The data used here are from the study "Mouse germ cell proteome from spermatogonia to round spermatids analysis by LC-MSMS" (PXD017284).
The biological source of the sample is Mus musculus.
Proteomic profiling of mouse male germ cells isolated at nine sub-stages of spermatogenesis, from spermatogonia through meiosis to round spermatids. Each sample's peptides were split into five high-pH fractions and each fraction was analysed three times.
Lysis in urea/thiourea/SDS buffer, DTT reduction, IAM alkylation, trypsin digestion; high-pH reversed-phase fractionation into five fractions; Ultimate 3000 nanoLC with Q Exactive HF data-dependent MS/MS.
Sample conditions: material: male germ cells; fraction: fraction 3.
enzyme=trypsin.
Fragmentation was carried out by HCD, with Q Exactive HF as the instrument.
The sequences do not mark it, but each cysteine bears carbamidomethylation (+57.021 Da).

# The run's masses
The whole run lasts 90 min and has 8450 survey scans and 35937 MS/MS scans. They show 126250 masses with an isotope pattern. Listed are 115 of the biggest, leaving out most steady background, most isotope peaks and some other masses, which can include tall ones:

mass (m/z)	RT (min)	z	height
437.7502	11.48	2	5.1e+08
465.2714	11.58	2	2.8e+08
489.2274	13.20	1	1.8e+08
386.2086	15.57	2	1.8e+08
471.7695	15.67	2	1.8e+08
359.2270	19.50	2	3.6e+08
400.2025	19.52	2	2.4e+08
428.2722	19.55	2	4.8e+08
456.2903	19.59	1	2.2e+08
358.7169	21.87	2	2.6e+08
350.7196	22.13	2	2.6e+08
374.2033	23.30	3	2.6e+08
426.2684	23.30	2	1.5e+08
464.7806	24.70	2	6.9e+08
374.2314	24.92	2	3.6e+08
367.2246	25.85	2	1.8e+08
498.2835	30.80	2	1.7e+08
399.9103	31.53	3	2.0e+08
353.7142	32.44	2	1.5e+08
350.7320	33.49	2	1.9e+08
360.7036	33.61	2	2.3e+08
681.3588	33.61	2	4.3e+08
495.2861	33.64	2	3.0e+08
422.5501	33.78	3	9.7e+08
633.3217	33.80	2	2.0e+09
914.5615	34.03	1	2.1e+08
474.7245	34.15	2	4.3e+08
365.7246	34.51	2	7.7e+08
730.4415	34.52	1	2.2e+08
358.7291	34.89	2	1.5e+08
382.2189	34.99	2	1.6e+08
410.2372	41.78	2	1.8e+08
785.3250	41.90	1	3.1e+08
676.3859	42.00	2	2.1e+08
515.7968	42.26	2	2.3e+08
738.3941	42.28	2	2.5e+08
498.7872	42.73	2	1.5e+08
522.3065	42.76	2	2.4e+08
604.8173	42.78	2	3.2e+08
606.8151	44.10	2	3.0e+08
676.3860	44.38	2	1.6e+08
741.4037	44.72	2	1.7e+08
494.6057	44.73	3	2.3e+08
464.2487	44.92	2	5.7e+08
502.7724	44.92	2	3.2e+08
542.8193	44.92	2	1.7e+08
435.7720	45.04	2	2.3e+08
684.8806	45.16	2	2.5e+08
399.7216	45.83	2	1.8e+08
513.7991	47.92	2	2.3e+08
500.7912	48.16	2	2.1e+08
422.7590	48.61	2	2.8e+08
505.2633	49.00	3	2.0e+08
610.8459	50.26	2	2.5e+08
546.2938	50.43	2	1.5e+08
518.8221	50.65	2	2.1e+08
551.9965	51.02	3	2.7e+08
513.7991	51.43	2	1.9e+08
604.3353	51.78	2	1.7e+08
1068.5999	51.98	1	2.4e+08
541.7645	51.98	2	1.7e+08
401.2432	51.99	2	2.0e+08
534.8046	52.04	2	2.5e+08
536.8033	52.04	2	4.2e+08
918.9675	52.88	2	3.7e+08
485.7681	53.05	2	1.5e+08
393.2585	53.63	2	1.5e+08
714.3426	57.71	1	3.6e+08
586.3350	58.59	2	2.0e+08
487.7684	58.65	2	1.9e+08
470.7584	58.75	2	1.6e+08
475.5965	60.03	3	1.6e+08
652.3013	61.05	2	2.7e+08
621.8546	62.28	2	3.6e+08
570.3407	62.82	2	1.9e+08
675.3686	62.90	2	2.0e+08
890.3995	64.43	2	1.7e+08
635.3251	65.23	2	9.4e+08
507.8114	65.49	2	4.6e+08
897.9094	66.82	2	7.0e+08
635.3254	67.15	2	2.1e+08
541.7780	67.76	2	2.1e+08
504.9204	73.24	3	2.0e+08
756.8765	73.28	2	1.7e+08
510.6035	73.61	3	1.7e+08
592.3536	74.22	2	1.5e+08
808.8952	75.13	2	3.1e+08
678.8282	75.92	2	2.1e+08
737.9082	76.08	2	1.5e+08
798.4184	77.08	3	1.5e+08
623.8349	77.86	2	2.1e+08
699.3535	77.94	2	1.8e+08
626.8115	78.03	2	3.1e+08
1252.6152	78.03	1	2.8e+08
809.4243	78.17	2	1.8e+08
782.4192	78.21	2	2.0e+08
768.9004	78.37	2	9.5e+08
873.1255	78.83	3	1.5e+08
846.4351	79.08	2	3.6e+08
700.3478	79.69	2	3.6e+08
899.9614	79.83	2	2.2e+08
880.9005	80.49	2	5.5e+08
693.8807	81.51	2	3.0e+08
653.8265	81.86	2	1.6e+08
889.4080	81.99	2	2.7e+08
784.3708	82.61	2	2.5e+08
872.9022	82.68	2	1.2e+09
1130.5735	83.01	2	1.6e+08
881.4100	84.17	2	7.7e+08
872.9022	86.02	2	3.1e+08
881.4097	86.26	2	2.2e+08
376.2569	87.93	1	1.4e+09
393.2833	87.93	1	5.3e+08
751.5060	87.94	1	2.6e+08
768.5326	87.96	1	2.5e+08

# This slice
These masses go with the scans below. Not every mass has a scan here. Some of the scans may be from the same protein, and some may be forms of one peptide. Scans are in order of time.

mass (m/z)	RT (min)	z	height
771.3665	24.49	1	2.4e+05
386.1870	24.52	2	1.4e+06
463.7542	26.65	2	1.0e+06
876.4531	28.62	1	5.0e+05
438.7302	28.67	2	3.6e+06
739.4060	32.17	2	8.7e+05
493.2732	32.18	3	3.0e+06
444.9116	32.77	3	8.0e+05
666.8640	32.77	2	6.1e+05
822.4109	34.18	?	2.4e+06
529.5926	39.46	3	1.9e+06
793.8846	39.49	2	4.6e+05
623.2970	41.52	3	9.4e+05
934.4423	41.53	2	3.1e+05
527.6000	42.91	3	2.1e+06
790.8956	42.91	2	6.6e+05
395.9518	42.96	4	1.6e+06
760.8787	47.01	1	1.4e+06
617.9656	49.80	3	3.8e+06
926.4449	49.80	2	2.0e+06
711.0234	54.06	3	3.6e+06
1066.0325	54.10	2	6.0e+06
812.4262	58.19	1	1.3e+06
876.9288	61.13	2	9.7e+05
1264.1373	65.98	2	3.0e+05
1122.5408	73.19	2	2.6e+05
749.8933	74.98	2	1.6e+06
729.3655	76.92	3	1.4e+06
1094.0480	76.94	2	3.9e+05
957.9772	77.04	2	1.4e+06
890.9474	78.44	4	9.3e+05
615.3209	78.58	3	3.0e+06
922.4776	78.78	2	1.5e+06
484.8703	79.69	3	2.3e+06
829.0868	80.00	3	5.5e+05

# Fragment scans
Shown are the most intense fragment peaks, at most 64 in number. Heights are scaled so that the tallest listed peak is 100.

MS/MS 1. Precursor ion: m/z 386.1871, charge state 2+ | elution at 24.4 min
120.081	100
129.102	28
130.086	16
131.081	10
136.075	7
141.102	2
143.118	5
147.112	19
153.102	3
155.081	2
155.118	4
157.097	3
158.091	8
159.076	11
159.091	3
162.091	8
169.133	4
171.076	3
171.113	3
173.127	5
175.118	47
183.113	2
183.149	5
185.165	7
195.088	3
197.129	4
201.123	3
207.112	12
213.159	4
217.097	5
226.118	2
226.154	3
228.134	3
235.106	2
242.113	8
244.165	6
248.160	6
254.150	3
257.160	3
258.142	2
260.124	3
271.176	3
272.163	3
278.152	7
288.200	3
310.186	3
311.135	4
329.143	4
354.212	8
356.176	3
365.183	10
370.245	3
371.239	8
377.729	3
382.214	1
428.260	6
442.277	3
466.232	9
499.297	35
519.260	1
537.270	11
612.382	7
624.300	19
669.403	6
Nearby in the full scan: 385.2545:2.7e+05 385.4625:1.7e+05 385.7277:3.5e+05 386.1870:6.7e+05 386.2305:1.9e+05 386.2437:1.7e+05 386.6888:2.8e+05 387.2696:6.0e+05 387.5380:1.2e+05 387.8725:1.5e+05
Best candidate: FSATSMK
Estimated probability: 0.99
Protein: Nischarin (Nisch, Q80TM9)
Peak labels: y1 at 147.112, y2 at 278.152, y3 at 365.183, y4 at 466.232, y5 at 537.270, y6 at 624.300, b2 at 235.106, y1-18 at 129.102, y1-17 at 130.086, y5-18 at 519.260, b2-18 at 217.097, a2 at 207.112, int SAT-18 at 242.113, int SAT at 260.124, imm. F at 120.081

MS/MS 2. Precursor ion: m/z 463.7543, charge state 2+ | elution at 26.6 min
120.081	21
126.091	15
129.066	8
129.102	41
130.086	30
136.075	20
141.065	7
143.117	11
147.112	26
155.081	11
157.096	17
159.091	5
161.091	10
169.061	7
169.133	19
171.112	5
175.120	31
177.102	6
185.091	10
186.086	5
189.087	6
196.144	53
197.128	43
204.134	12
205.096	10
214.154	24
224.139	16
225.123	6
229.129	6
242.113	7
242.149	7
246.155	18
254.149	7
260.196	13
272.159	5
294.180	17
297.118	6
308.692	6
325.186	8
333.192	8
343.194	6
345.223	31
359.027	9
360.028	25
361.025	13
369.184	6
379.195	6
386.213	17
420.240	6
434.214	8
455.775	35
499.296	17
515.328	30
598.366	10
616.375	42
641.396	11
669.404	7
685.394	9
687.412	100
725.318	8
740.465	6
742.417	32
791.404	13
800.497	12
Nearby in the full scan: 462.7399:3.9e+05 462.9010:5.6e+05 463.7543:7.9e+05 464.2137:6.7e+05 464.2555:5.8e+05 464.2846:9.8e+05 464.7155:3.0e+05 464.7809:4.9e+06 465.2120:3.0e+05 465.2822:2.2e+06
Best candidate: SPGSVLPNR
Estimated probability: 0.99
Protein: Zinc finger protein 541 (Znf541, Q0GGX2)
Peak labels: y1 at 175.120, y3 at 386.213, y4 at 499.296, y5 at 598.366, y6 at 685.394, y7 at 742.417, y8^2 at 420.240, b2 at 185.091, b3 at 242.113, y3-17 at 369.184, a2 at 157.096

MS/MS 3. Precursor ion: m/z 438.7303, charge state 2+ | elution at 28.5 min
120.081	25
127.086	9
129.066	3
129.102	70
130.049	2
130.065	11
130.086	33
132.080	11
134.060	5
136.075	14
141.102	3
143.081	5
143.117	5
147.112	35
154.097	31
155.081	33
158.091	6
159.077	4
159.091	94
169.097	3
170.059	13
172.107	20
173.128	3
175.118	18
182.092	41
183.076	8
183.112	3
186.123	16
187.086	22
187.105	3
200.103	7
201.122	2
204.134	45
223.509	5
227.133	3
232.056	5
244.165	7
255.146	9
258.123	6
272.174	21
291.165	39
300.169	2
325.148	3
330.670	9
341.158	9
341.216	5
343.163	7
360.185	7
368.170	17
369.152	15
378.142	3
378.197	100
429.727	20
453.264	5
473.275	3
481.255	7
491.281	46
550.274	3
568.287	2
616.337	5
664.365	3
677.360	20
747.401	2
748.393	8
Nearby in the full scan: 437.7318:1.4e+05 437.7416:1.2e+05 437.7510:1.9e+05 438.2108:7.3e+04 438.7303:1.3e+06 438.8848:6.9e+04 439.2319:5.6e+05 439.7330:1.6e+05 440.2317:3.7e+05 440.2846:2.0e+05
Best candidate: QAWISSGK
Estimated probability: 0.99
Protein: Copper homeostasis protein cutC homolog (Cutc, Q9D8X1)
Peak labels: y1 at 147.112, y2 at 204.134, y3 at 291.165, y4 at 378.197, y5 at 491.281, y6 at 677.360, y7 at 748.393, b2 at 200.103, y1-18 at 129.102, y1-17 at 130.086, y2-18 at 186.123, y2-17 at 187.105, y4-18 at 360.185, y5-18 at 473.275, y6-17^2 at 330.670, b2-18 at 182.092, b2-17 at 183.076, b3-18 at 368.170, b3-17 at 369.152, b4-18 at 481.255, b5-18 at 568.287, a2 at 172.107, parent-18^2 at 429.727, int IS-28 at 173.128, int IS-18 at 183.112, int IS at 201.122, int AW at 258.123, int WI-28 at 272.174, int WI at 300.169, imm. W at 159.091

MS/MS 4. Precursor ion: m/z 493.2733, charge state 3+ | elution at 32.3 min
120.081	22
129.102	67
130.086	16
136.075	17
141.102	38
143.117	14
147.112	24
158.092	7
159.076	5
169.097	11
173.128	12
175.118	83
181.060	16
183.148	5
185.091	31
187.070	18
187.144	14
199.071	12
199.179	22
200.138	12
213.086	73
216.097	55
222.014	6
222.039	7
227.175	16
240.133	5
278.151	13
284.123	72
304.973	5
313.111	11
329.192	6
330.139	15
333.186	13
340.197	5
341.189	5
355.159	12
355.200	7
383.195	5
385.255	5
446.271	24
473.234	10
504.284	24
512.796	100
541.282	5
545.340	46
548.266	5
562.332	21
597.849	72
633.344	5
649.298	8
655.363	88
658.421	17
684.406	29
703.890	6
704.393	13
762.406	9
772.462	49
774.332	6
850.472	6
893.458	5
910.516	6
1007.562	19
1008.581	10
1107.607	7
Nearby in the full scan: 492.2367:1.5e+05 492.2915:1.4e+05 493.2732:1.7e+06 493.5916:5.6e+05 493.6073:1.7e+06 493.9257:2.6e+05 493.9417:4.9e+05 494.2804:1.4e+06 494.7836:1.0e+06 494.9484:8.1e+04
Best candidate: APDAVPSRPTTPLR
Estimated probability: 0.99
Protein: PAS domain containing repressor 1 (Pasd1, J9JI72)
Peak labels: y1 at 175.118, y3 at 385.255, y6 at 684.406, y9^2 at 512.796, y10^2 at 562.332, y11^2 at 597.849, y12^2 at 655.363, y13^2 at 703.890, b2 at 169.097, b3 at 284.123, b4 at 355.159, y1-17 at 158.092, y8-17 at 910.516, y9-17 at 1007.562, y9-17^2 at 504.284, a2 at 141.102, int DA-28 at 159.076, int PS at 185.091, int DA at 187.070, int PD at 213.086, int PSR at 341.189, int PDAV at 383.195

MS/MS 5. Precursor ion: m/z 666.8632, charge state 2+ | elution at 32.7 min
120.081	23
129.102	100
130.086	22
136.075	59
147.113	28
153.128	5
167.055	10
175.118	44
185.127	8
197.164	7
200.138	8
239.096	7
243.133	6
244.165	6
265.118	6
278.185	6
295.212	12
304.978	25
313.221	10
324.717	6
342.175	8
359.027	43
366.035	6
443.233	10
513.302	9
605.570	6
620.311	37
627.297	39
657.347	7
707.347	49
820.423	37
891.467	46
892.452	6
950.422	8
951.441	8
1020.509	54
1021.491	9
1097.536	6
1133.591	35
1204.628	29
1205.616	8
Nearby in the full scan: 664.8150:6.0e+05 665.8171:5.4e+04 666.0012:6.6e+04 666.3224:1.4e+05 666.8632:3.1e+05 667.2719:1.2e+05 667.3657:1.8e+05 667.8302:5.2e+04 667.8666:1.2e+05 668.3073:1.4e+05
Best candidate: KAIEAISPGQYR
Estimated probability: 0.99
Protein: Copper-transporting ATPase 1 (Atp7a, Q64430)
Peak labels: y1 at 175.118, y5 at 620.311, y6 at 707.347, y7 at 820.423, y8 at 891.467, y9 at 1020.509, y10 at 1133.591, y11 at 1204.628, b2 at 200.138, b3 at 313.221, b5 at 513.302, b3-18 at 295.212, int AI at 185.127, int IE at 243.133, imm. Y at 136.075

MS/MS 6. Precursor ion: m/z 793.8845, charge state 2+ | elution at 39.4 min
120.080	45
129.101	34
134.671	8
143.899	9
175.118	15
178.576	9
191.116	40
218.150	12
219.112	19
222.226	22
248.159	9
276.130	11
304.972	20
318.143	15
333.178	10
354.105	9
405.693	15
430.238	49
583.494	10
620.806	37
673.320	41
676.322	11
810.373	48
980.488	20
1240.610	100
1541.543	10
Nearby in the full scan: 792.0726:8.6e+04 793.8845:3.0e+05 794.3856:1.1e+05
Best candidate: AFQPYGLHGGEPGTR
Estimated probability: 0.99
Protein: 5-oxoprolinase (Oplah, Q8K010)
Peak labels: y1 at 175.118, y4 at 430.238, y7 at 673.320, y8 at 810.373, y8^2 at 405.693, y10 at 980.488, y12 at 1240.610, y12^2 at 620.806, b2 at 219.112, y13-17^2 at 676.322, a2 at 191.116, int PYG at 318.143, imm. F at 120.080

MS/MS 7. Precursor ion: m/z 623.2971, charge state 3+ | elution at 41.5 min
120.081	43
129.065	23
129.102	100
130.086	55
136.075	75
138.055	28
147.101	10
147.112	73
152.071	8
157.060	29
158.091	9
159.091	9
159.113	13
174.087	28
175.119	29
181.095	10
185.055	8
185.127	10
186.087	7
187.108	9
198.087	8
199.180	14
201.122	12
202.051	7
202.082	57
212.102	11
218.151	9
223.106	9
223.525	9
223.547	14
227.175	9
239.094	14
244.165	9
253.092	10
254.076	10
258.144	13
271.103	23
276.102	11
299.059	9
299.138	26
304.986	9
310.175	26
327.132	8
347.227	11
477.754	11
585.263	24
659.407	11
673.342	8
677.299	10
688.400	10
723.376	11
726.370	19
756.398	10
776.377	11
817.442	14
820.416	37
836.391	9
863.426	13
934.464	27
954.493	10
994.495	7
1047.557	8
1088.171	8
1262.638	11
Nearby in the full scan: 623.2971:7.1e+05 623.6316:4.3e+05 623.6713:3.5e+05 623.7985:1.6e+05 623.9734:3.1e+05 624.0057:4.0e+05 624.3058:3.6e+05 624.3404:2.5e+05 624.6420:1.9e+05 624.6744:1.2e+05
Best candidate: NSSVAM(ox)GASLAHSEYSLK
Estimated probability: 0.90
Protein: Copper homeostasis protein cutC homolog (Cutc, Q9D8X1)
Peak labels: y1 at 147.112, y3 at 347.227, y6 at 726.370, y7 at 863.426, y8 at 934.464, y9 at 1047.557, y12 at 1262.638, b2 at 202.082, y1-18 at 129.102, y1-17 at 130.086, b2-17 at 185.055, b3-18 at 271.103, a2 at 174.087, int SVA at 258.144, int AM(ox)G at 276.102, imm. Y at 136.075

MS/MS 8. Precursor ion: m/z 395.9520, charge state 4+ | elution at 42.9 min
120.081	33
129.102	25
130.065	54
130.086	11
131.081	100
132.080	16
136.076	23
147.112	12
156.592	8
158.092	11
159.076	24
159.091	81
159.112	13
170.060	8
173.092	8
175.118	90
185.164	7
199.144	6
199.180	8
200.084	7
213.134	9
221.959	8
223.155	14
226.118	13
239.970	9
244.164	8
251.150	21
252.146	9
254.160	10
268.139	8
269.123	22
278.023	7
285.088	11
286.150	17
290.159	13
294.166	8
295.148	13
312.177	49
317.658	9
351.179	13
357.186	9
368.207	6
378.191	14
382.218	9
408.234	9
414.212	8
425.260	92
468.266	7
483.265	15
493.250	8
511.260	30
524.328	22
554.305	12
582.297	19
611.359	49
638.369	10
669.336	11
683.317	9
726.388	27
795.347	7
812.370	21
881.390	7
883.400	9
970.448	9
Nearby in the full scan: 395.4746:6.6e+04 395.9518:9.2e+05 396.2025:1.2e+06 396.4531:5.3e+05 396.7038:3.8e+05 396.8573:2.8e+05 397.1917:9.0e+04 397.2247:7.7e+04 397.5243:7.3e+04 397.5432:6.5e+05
Best candidate: SAERPQWDSVLHR
Estimated probability: 0.99
Protein: Phosphatidylinositol-3,5-bisphosphate 3-phosphatase MTMR3 (Mtmr3, Q8K296)
Peak labels: y1 at 175.118, y2 at 312.177, y2^2 at 156.592, y3 at 425.260, y3^2 at 213.134, y4 at 524.328, y5 at 611.359, y6 at 726.388, b2 at 159.076, y1-17 at 158.092, y2-18 at 294.166, y2-17 at 295.148, y3-17 at 408.234, a2 at 131.081, int LH-28 at 223.155, int PQ at 226.118, int LH at 251.150, int RP at 254.160, int ER-18 at 268.139, int ER at 286.150, int AER at 357.186, int RPQ at 382.218, int ERPQ at 511.260, imm. W at 159.091

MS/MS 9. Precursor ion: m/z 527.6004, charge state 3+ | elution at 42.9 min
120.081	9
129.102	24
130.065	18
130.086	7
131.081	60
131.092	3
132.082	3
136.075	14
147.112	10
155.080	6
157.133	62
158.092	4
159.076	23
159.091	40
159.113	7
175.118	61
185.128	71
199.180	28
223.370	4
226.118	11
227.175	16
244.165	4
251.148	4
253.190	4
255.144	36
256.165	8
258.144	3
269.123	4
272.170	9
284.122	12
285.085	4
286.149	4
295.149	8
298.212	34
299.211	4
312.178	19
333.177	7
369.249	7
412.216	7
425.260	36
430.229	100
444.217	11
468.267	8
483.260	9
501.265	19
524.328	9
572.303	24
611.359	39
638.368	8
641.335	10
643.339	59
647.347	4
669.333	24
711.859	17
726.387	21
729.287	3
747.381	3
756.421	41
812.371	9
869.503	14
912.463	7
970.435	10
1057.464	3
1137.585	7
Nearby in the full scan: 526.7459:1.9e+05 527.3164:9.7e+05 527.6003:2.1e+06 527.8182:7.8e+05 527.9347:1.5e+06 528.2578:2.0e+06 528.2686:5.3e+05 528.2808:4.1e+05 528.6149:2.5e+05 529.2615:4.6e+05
Same neutral mass as scan 8, at another charge and at about the same time. Shared peaks include that scan's b2, y1, y2, y3, y4, y5 and y6.
Best candidate: SAERPQWDSVLHR
Estimated probability: 0.99
Protein: Phosphatidylinositol-3,5-bisphosphate 3-phosphatase MTMR3 (Mtmr3, Q8K296)
Peak labels: y1 at 175.118, y2 at 312.178, y3 at 425.260, y4 at 524.328, y5 at 611.359, y6 at 726.387, y7 at 912.463, y9 at 1137.585, y10^2 at 647.347, y11^2 at 711.859, y12^2 at 747.381, b2 at 159.076, b4 at 444.217, b6 at 669.333, b8 at 970.435, b9 at 1057.464, y1-17 at 158.092, y2-17 at 295.149, a2 at 131.081, a6 at 641.335, imm. W at 159.091
Apparently also in the isolation window: AIILAAAPGEK (2+), giving y1 at 147.112, b2 at 185.128, b3 at 298.212, y3 at 333.177, y4 at 430.229, y5 at 501.265, y6 at 572.303, y7 at 643.339, y8 at 756.421, y9 at 869.503

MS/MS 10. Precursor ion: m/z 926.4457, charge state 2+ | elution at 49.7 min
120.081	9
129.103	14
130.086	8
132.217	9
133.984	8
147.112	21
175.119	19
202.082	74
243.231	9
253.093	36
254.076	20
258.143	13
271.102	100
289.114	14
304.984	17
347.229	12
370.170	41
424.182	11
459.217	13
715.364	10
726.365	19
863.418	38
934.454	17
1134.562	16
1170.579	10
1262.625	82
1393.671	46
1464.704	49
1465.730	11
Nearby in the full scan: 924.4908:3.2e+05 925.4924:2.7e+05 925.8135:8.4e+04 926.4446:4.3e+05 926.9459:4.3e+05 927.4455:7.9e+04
Relative to scan 7, the neutral mass is about 15.99 Da lighter. Recurring here: scan 7's b2, y1, y3, y6, y7, y8 and y12.
Best candidate: NSSVAMGASLAHSEYSLK
Estimated probability: 0.99
Protein: Copper homeostasis protein cutC homolog (Cutc, Q9D8X1)
Peak labels: y1 at 147.112, y3 at 347.229, y6 at 726.365, y7 at 863.418, y8 at 934.454, y10 at 1134.562, y12 at 1262.625, y13 at 1393.671, y14 at 1464.704, b2 at 202.082, b3 at 289.114, b5 at 459.217, y1-18 at 129.103, y1-17 at 130.086, b3-18 at 271.102, b4-18 at 370.170, int SVA at 258.143

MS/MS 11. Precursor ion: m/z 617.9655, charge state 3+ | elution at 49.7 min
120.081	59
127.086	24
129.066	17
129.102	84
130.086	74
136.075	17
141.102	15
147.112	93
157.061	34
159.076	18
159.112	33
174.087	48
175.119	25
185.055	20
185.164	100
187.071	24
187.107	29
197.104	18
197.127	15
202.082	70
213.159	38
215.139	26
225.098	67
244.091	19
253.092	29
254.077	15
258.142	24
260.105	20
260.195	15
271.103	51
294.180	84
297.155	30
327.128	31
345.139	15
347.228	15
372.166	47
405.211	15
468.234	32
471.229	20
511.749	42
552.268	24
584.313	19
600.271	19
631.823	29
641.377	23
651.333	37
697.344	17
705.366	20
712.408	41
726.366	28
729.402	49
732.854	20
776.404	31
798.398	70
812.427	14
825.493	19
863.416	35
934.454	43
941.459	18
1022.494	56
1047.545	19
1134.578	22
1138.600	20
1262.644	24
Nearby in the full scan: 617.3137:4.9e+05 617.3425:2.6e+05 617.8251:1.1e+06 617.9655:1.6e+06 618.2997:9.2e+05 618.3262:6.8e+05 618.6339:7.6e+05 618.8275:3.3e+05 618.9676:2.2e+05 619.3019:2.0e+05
The same neutral mass as scan 10, in a different charge state and at about the same time. Recurring here: that scan's b2, y1, y3, y6, y7, y8, y10 and y12.
Best candidate: NSSVAMGASLAHSEYSLK
Estimated probability: 0.99
Protein: Copper homeostasis protein cutC homolog (Cutc, Q9D8X1)
Peak labels: y1 at 147.112, y2 at 260.195, y3 at 347.228, y6 at 726.366, y7 at 863.416, y8 at 934.454, y9 at 1047.545, y10 at 1134.578, y12 at 1262.644, y12^2 at 631.823, y13^2 at 697.344, y14^2 at 732.854, b2 at 202.082, y1-18 at 129.102, y1-17 at 130.086, b2-17 at 185.055, b3-18 at 271.103, a2 at 174.087, int SVA at 258.142, int AMG at 260.105, imm. Y at 136.075

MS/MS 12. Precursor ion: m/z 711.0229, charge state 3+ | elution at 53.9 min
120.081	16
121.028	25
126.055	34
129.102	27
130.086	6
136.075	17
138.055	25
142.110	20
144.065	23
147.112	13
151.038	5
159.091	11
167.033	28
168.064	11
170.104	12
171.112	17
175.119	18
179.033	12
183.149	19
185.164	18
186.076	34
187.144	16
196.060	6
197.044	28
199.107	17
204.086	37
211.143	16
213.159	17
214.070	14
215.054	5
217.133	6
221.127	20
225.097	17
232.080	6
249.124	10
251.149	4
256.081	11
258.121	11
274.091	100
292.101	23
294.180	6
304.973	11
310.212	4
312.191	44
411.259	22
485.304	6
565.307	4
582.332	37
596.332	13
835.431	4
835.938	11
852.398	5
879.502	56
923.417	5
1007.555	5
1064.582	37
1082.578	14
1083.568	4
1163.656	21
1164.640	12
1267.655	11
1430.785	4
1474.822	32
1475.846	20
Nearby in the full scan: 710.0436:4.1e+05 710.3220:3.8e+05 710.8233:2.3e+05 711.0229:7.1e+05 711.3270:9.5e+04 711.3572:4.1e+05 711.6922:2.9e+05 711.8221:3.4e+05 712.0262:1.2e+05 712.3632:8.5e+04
Best candidate: TPIVGQPSIPGGPVR and O-linked sugar of composition HexNAc1Hex1NeuAc1 (+656.228 Da), position not fixed by the fragments
Estimated probability: 0.90
Protein: Alpha-2-HS-glycoprotein (AHSG, P12763, Bos taurus), a common contaminant
Peak labels: y1 at 175.119, y6 at 582.332, y9 at 879.502, y10 at 1007.555, y11 at 1064.582, y12 at 1163.656, b2 at 199.107, b3 at 312.191, b4 at 411.259, b6 at 596.332, y6-17 at 565.307, b3-18 at 294.180, a2 at 171.112, HexNAc fragment at 138.055, HexNAc fragment at 144.065, HexNAc-2H2O at 168.064, HexNAc-H2O at 186.076, HexNAc at 204.086, NeuAc-H2O at 274.091, NeuAc at 292.101, Y0 at 1474.822, int PI-28 at 183.149, int IV-28 at 185.164, int PI at 211.143, int IV at 213.159, int PIV at 310.212

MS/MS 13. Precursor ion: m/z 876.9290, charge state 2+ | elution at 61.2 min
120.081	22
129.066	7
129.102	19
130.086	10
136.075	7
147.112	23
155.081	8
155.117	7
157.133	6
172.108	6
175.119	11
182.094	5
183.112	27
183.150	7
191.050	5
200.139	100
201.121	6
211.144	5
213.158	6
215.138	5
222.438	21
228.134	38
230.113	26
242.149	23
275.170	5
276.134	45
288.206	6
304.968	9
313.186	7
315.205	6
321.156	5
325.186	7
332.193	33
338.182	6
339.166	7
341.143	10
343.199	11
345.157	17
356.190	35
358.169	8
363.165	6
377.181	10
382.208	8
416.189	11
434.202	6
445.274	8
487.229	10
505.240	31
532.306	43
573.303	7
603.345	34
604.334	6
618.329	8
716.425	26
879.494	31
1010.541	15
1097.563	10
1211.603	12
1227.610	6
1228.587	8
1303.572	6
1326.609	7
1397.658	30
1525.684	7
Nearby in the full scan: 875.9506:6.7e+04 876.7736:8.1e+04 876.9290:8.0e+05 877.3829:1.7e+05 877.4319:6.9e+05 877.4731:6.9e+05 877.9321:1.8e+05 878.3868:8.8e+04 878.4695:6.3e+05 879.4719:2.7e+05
Best candidate: NLQADNSMYLASLGQK
Estimated probability: 0.99
Protein: GRIP and coiled-coil domain-containing protein 2 (Gcc2, Q8CHG3)
Peak labels: y1 at 147.112, y2 at 275.170, y3 at 332.193, y4 at 445.274, y5 at 532.306, y6 at 603.345, y7 at 716.425, y8 at 879.494, y9 at 1010.541, y10 at 1097.563, y11 at 1211.603, y13 at 1397.658, b2 at 228.134, b3 at 356.190, y1-18 at 129.102, y1-17 at 130.086, b3-18 at 338.182, b3-17 at 339.166, a2 at 200.139, int SL-18 at 183.112, int SL at 201.121, int LQ at 242.149, int LQA at 313.186, imm. Y at 136.075

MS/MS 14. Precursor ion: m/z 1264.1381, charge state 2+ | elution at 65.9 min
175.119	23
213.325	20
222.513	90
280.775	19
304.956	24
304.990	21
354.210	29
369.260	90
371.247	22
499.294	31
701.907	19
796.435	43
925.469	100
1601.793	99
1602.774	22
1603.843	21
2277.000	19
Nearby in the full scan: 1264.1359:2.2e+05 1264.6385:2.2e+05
Best candidate: VLRPPGGGSNFSLGFDEPAEQPVR with an M+1 precursor
Estimated probability: 0.90
Protein: Jupiter microtubule associated homolog 1 (Jpt1, P97825)
Peak labels: y1 at 175.119, y3 at 371.247, y4 at 499.294, y7 at 796.435, y8 at 925.469, b3 at 369.260, b16 at 1601.793, y3-17 at 354.210

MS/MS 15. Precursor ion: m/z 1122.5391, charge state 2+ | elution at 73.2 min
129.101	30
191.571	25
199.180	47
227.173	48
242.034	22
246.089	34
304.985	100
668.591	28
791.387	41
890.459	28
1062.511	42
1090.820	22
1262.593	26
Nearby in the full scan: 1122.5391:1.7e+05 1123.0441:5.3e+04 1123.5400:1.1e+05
Best candidate: LIMNPSYYSLGDVSQDSINK
Estimated probability: 0.60
Protein: Activating signal cointegrator 1 complex subunit 3 (Ascc3, E9PZJ8), if the peptide is right
Peak labels: y7 at 791.387, y8 at 890.459, y10 at 1062.511, b2 at 227.173, y1-18 at 129.101, a2 at 199.180, int MN at 246.089

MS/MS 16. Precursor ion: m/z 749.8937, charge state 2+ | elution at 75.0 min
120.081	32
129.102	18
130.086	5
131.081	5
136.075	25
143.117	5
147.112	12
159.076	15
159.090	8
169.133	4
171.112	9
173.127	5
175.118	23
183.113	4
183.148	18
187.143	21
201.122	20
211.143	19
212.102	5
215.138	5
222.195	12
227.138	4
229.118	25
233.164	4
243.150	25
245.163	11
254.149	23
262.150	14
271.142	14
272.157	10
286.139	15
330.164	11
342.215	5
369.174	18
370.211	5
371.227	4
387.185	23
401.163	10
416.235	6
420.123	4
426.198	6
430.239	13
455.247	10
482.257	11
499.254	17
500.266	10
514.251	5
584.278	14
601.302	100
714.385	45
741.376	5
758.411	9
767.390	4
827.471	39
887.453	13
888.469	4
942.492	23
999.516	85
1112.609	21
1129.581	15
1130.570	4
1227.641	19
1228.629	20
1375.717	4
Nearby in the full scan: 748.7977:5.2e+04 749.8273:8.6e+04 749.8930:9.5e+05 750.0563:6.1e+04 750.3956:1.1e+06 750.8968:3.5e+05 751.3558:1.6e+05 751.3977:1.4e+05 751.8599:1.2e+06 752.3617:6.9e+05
Best candidate: GTLDLGDIIPNAGSR
Estimated probability: 0.99
Protein: Zinc finger protein 541 (Znf541, Q0GGX2)
Peak labels: y1 at 175.118, y2 at 262.150, y6 at 601.302, y7 at 714.385, y8 at 827.471, y9 at 942.492, y10 at 999.516, y11 at 1112.609, b2 at 159.076, b3 at 272.157, b4 at 387.185, b5 at 500.266, y6-17 at 584.278, b3-18 at 254.149, b4-18 at 369.174, b5-18 at 482.257, b8-18 at 767.390, a2 at 131.081, parent-17^2 at 741.376, int LG-28 at 143.117, int LG at 171.112, int IP-28 at 183.148, int TL-28 at 187.143, int LD-28 at 201.122, int IP at 211.143, int PN at 212.102, int TL at 215.138, int LD at 229.118, int DLG at 286.139, int TLD at 330.164, int DLGD at 401.163

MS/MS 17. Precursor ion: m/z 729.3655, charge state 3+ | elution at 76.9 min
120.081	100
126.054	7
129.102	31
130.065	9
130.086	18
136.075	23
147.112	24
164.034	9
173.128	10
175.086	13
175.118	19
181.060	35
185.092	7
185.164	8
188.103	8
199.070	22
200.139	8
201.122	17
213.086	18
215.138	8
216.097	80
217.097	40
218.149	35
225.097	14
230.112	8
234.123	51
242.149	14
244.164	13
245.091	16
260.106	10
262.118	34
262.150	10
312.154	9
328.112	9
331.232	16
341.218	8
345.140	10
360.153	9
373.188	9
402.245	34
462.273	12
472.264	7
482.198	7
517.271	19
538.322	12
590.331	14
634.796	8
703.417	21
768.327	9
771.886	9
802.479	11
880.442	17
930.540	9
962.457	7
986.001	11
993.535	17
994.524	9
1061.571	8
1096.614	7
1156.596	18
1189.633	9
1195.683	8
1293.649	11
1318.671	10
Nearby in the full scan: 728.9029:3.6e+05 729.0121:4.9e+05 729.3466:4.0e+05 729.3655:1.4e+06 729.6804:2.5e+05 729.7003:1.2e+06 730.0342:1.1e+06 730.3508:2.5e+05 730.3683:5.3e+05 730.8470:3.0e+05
Best candidate: SQESLVSHEQMQVLQMIAK
Estimated probability: 0.99
Protein: Zinc finger protein 541 (Znf541, Q0GGX2)
Peak labels: y1 at 147.112, y2 at 218.149, y3 at 331.232, y4 at 462.273, y5 at 590.331, y6 at 703.417, y7 at 802.479, y8 at 930.540, y9 at 1061.571, y10 at 1189.633, y11 at 1318.671, y13^2 at 771.886, y17^2 at 986.001, b2 at 216.097, b3 at 345.140, y1-18 at 129.102, y1-17 at 130.086, y2-18 at 200.139, y2-17 at 201.122, b2-17 at 199.070, b3-17 at 328.112, a2 at 188.103, int QVL at 341.218, int LQM at 373.188, int SHEQ at 482.198

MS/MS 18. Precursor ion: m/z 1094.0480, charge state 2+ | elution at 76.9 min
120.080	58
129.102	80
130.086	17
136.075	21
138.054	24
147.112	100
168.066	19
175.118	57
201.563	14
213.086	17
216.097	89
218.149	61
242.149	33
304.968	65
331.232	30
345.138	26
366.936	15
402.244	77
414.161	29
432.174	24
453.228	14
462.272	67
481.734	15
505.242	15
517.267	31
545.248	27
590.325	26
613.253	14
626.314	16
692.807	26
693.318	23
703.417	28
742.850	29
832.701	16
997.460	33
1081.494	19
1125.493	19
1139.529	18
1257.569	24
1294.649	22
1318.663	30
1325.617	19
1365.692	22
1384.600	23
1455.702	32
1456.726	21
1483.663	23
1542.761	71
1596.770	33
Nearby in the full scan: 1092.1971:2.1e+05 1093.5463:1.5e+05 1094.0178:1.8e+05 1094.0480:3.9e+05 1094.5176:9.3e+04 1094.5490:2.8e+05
Best candidate: SQESLVSHEQMQVLQMIAK with an M+1 precursor
Estimated probability: 0.99
Protein: Zinc finger protein 541 (Znf541, Q0GGX2)
Peak labels: y1 at 147.112, y2 at 218.149, y3 at 331.232, y4 at 462.272, y5 at 590.325, y6 at 703.417, y11 at 1318.663, y13 at 1542.761, b2 at 216.097, b3 at 345.138, b4 at 432.174, b5 at 545.248, b9 at 997.460, b10 at 1125.493, b12 at 1384.600, b12^2 at 692.807, b13 at 1483.663, b14 at 1596.770, y1-18 at 129.102, y1-17 at 130.086, b4-18 at 414.161, b6-18 at 626.314, int LQ at 242.149

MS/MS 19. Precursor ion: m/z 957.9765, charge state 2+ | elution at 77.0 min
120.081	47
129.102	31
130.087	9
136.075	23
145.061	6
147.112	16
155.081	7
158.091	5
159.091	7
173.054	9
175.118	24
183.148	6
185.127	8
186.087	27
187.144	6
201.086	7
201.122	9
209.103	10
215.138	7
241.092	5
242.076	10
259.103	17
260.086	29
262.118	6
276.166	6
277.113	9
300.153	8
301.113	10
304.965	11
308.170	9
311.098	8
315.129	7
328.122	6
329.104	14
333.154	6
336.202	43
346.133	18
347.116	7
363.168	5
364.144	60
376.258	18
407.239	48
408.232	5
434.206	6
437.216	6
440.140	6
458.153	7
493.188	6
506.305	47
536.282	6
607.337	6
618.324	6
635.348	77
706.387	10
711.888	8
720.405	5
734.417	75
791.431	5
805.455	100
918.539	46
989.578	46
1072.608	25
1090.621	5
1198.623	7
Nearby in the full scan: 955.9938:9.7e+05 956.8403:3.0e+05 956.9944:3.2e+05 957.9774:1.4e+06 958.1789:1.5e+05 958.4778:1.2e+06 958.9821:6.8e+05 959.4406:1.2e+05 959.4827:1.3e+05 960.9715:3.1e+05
Best candidate: VVHAVEVALATFNAESNGS
Estimated probability: 0.99
Protein: Alpha-2-HS-glycoprotein (AHSG, P12763, Bos taurus), a common contaminant
Peak labels: y3 at 277.113, y4 at 364.144, y5 at 493.188, b3 at 336.202, b4 at 407.239, b5 at 506.305, b6 at 635.348, b7 at 734.417, b8 at 805.455, b9 at 918.539, b10 at 989.578, b11 at 1090.621, b14^2 at 711.888, y2-18 at 145.061, y3-18 at 259.103, y3-17 at 260.086, y4-18 at 346.133, y4-17 at 347.116, b11-18 at 1072.608, int NA-28 at 158.091, int AL at 185.127, int NA at 186.087, int AE at 201.086, int HA at 209.103, int FN at 262.118, int AVE at 300.153, int VHA at 308.170, int NAE at 315.129, int FNA at 333.154, int TFN at 363.168, int HAVE at 437.216, imm. F at 120.081

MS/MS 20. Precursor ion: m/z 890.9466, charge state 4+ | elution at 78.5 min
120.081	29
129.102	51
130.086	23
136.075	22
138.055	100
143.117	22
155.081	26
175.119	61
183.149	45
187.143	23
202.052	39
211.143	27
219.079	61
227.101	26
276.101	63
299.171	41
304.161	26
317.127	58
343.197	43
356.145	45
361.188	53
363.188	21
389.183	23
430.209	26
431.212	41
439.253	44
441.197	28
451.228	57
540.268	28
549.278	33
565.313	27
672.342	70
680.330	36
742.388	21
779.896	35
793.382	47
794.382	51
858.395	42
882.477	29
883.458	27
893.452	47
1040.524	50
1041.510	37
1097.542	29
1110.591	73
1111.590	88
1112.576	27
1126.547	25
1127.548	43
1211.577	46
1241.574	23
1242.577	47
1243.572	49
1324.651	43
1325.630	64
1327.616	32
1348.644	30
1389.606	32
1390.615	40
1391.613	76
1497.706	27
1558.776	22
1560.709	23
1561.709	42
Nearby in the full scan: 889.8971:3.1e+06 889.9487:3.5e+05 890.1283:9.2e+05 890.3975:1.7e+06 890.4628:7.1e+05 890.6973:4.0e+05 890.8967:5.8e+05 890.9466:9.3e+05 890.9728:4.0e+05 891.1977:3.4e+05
Best candidate: no reliable match

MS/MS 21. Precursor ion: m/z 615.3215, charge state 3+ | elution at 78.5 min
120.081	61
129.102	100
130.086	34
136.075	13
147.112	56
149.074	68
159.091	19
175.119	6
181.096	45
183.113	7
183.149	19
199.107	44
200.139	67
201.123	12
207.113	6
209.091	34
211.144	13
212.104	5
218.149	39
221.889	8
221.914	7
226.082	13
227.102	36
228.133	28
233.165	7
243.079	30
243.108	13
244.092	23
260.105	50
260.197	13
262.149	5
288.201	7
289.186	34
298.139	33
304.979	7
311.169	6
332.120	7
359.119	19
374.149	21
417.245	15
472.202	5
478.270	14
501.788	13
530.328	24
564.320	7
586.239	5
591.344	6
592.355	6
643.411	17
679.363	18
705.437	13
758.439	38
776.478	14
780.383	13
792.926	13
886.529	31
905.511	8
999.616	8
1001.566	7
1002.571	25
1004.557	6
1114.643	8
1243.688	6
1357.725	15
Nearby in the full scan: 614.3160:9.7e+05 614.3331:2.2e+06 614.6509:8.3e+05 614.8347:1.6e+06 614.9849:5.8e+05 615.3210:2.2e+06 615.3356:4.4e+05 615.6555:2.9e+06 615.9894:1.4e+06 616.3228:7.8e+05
Best candidate: MQNINEDLKDILQAAK
Estimated probability: 0.99
Protein: Activating signal cointegrator 1 complex subunit 3 (Ascc3, E9PZJ8)
Peak labels: y1 at 147.112, y2 at 218.149, y3 at 289.186, y4 at 417.245, y5 at 530.328, y6 at 643.411, y7 at 758.439, y8 at 886.529, y9 at 999.616, y10 at 1114.643, y11 at 1243.688, y12 at 1357.725, y12^2 at 679.363, y14^2 at 792.926, b2 at 260.105, b3 at 374.149, y1-18 at 129.102, y1-17 at 130.086, y2-18 at 200.139, y2-17 at 201.123, b2-17 at 243.079, int NED at 359.119, int INED at 472.202

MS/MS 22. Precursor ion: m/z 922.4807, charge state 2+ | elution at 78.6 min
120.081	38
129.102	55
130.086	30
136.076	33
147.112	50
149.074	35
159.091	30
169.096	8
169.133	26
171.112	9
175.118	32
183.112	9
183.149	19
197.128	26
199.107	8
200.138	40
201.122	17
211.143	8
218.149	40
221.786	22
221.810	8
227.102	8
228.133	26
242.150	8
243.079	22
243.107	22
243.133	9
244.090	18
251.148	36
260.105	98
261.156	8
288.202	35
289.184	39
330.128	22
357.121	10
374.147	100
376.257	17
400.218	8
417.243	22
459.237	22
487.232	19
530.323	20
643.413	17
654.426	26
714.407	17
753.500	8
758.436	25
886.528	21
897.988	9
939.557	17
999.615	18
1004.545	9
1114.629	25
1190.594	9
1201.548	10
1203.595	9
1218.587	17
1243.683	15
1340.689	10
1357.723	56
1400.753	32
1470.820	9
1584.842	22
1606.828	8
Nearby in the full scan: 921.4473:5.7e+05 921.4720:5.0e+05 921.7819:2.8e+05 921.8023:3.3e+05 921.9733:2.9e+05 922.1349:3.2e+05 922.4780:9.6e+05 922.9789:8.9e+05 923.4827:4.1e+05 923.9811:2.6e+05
Same neutral mass as scan 21, in a different charge state and at about the same time. Recurring here: scan 21's y5, y6, y7, y8, y9, y10, y11 and y12.
Best candidate: MQNINEDLKDILQAAK
Estimated probability: 0.99
Protein: Activating signal cointegrator 1 complex subunit 3 (Ascc3, E9PZJ8)
Peak labels: y1 at 147.112, y2 at 218.149, y3 at 289.184, y4 at 417.243, y5 at 530.323, y6 at 643.413, y7 at 758.436, y8 at 886.528, y9 at 999.615, y10 at 1114.629, y11 at 1243.683, y12 at 1357.723, y13 at 1470.820, y14 at 1584.842, b2 at 260.105, b3 at 374.147, b4 at 487.232, b10 at 1201.548, y1-18 at 129.102, y1-17 at 130.086, y2-18 at 200.138, y2-17 at 201.122, y4-17 at 400.218, y12-17 at 1340.689, b2-17 at 243.079, b3-17 at 357.121, a4 at 459.237, int NI at 228.133, int LQ at 242.150, int QN at 243.107, int NE at 244.090

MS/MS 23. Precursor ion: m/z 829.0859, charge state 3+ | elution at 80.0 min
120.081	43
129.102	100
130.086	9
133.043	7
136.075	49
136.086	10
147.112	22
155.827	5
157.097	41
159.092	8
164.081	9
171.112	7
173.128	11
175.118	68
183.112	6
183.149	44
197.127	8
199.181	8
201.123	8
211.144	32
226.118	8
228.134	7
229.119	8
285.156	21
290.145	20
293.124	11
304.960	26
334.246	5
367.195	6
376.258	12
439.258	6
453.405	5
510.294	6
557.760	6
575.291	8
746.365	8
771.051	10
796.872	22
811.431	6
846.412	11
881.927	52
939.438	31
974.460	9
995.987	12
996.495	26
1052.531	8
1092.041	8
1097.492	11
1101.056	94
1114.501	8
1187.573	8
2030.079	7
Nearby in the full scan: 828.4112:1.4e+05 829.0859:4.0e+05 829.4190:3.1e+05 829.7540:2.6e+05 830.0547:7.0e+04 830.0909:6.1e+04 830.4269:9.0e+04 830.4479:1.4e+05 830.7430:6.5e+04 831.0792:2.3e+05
Best candidate: GVQPLLDAVTTYLPSPEEREDR
Estimated probability: 0.99
Protein: Ribosome-releasing factor 2, mitochondrial (Gfm2, Q8R2Q4)
Peak labels: y1 at 175.118, y2 at 290.145, y4 at 575.291, y9 at 1114.501, y9^2 at 557.760, y12^2 at 746.365, y13^2 at 796.872, y14^2 at 846.412, y15^2 at 881.927, y16^2 at 939.438, y17^2 at 995.987, y18^2 at 1052.531, y19^2 at 1101.056, b2 at 157.097, b3 at 285.156, y9-17 at 1097.492, y19-18^2 at 1092.041, a2 at 129.102, int AV at 171.112, int VT-28 at 173.128, int VT-18 at 183.112, int PL-28 at 183.149, int VT at 201.123, int PL at 211.144, int QP at 226.118, int VQ at 228.134, int LD at 229.119, int PLLDA at 510.294, imm. Y at 136.075, y17^2 isotope at 996.495

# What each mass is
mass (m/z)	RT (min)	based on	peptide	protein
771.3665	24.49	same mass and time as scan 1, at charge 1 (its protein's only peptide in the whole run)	FSATSMK	Nisch (rests on one peptide)
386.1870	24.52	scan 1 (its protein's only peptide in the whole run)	FSATSMK	Nisch (rests on one peptide)
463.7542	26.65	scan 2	SPGSVLPNR	Znf541
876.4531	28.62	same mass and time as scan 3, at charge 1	QAWISSGK	Cutc
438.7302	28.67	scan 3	QAWISSGK	Cutc
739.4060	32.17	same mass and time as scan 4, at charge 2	APDAVPSRPTTPLR	Pasd1
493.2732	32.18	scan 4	APDAVPSRPTTPLR	Pasd1
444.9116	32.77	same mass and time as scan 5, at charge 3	KAIEAISPGQYR	Atp7a
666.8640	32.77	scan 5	KAIEAISPGQYR	Atp7a
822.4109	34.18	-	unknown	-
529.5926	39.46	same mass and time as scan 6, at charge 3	AFQPYGLHGGEPGTR	Oplah
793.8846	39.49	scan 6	AFQPYGLHGGEPGTR	Oplah
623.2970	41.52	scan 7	NSSVAM(ox)GASLAHSEYSLK	Cutc
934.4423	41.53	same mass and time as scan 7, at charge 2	NSSVAM(ox)GASLAHSEYSLK	Cutc
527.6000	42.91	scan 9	SAERPQWDSVLHR	Mtmr3
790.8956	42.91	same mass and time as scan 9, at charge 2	SAERPQWDSVLHR	Mtmr3
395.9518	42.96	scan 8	SAERPQWDSVLHR	Mtmr3
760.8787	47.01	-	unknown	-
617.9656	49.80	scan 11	NSSVAMGASLAHSEYSLK	Cutc
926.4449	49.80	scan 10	NSSVAMGASLAHSEYSLK	Cutc
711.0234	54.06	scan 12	TPIVGQPSIPGGPVR and O-linked sugar of composition HexNAc1Hex1NeuAc1 (+656.228 Da), position not fixed by the fragments	AHSG of Bos taurus, a contaminant
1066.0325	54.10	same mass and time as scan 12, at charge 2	TPIVGQPSIPGGPVR and O-linked sugar of composition HexNAc1Hex1NeuAc1 (+656.228 Da), position not fixed by the fragments	AHSG of Bos taurus, a contaminant
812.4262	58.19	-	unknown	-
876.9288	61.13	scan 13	NLQADNSMYLASLGQK	Gcc2
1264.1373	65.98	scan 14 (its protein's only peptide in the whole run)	VLRPPGGGSNFSLGFDEPAEQPVR with an M+1 precursor	Jpt1 (rests on one peptide)
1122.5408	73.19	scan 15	LIMNPSYYSLGDVSQDSINK (uncertain)	Ascc3, if the peptide is right
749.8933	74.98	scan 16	GTLDLGDIIPNAGSR	Znf541
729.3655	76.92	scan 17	SQESLVSHEQMQVLQMIAK	Znf541
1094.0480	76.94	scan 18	SQESLVSHEQMQVLQMIAK with an M+1 precursor	Znf541
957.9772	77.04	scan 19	VVHAVEVALATFNAESNGS	AHSG of Bos taurus, a contaminant
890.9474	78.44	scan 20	unknown	-
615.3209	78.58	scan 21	MQNINEDLKDILQAAK	Ascc3
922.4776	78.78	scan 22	MQNINEDLKDILQAAK	Ascc3
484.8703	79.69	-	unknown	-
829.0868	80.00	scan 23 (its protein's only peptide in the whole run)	GVQPLLDAVTTYLPSPEEREDR	Gfm2 (rests on one peptide)

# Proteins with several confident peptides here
- Scans 2, 16, 17 and 18: 3 peptides of Zinc finger protein 541 (Znf541, Q0GGX2). These scans cover residues 264-272, 547-565 and 681-695 of its 1363 residues.
- Scans 3, 7, 10 and 11: 2 peptides of Copper homeostasis protein cutC homolog (Cutc, Q9D8X1). These scans cover residues 11-18 and 236-253 of its 272 residues.
- Scans 12 and 19: 2 peptides of Alpha-2-HS-glycoprotein (AHSG, P12763, Bos taurus), a common contaminant. These scans cover residues 160-178 and 334-348 of its 359 residues.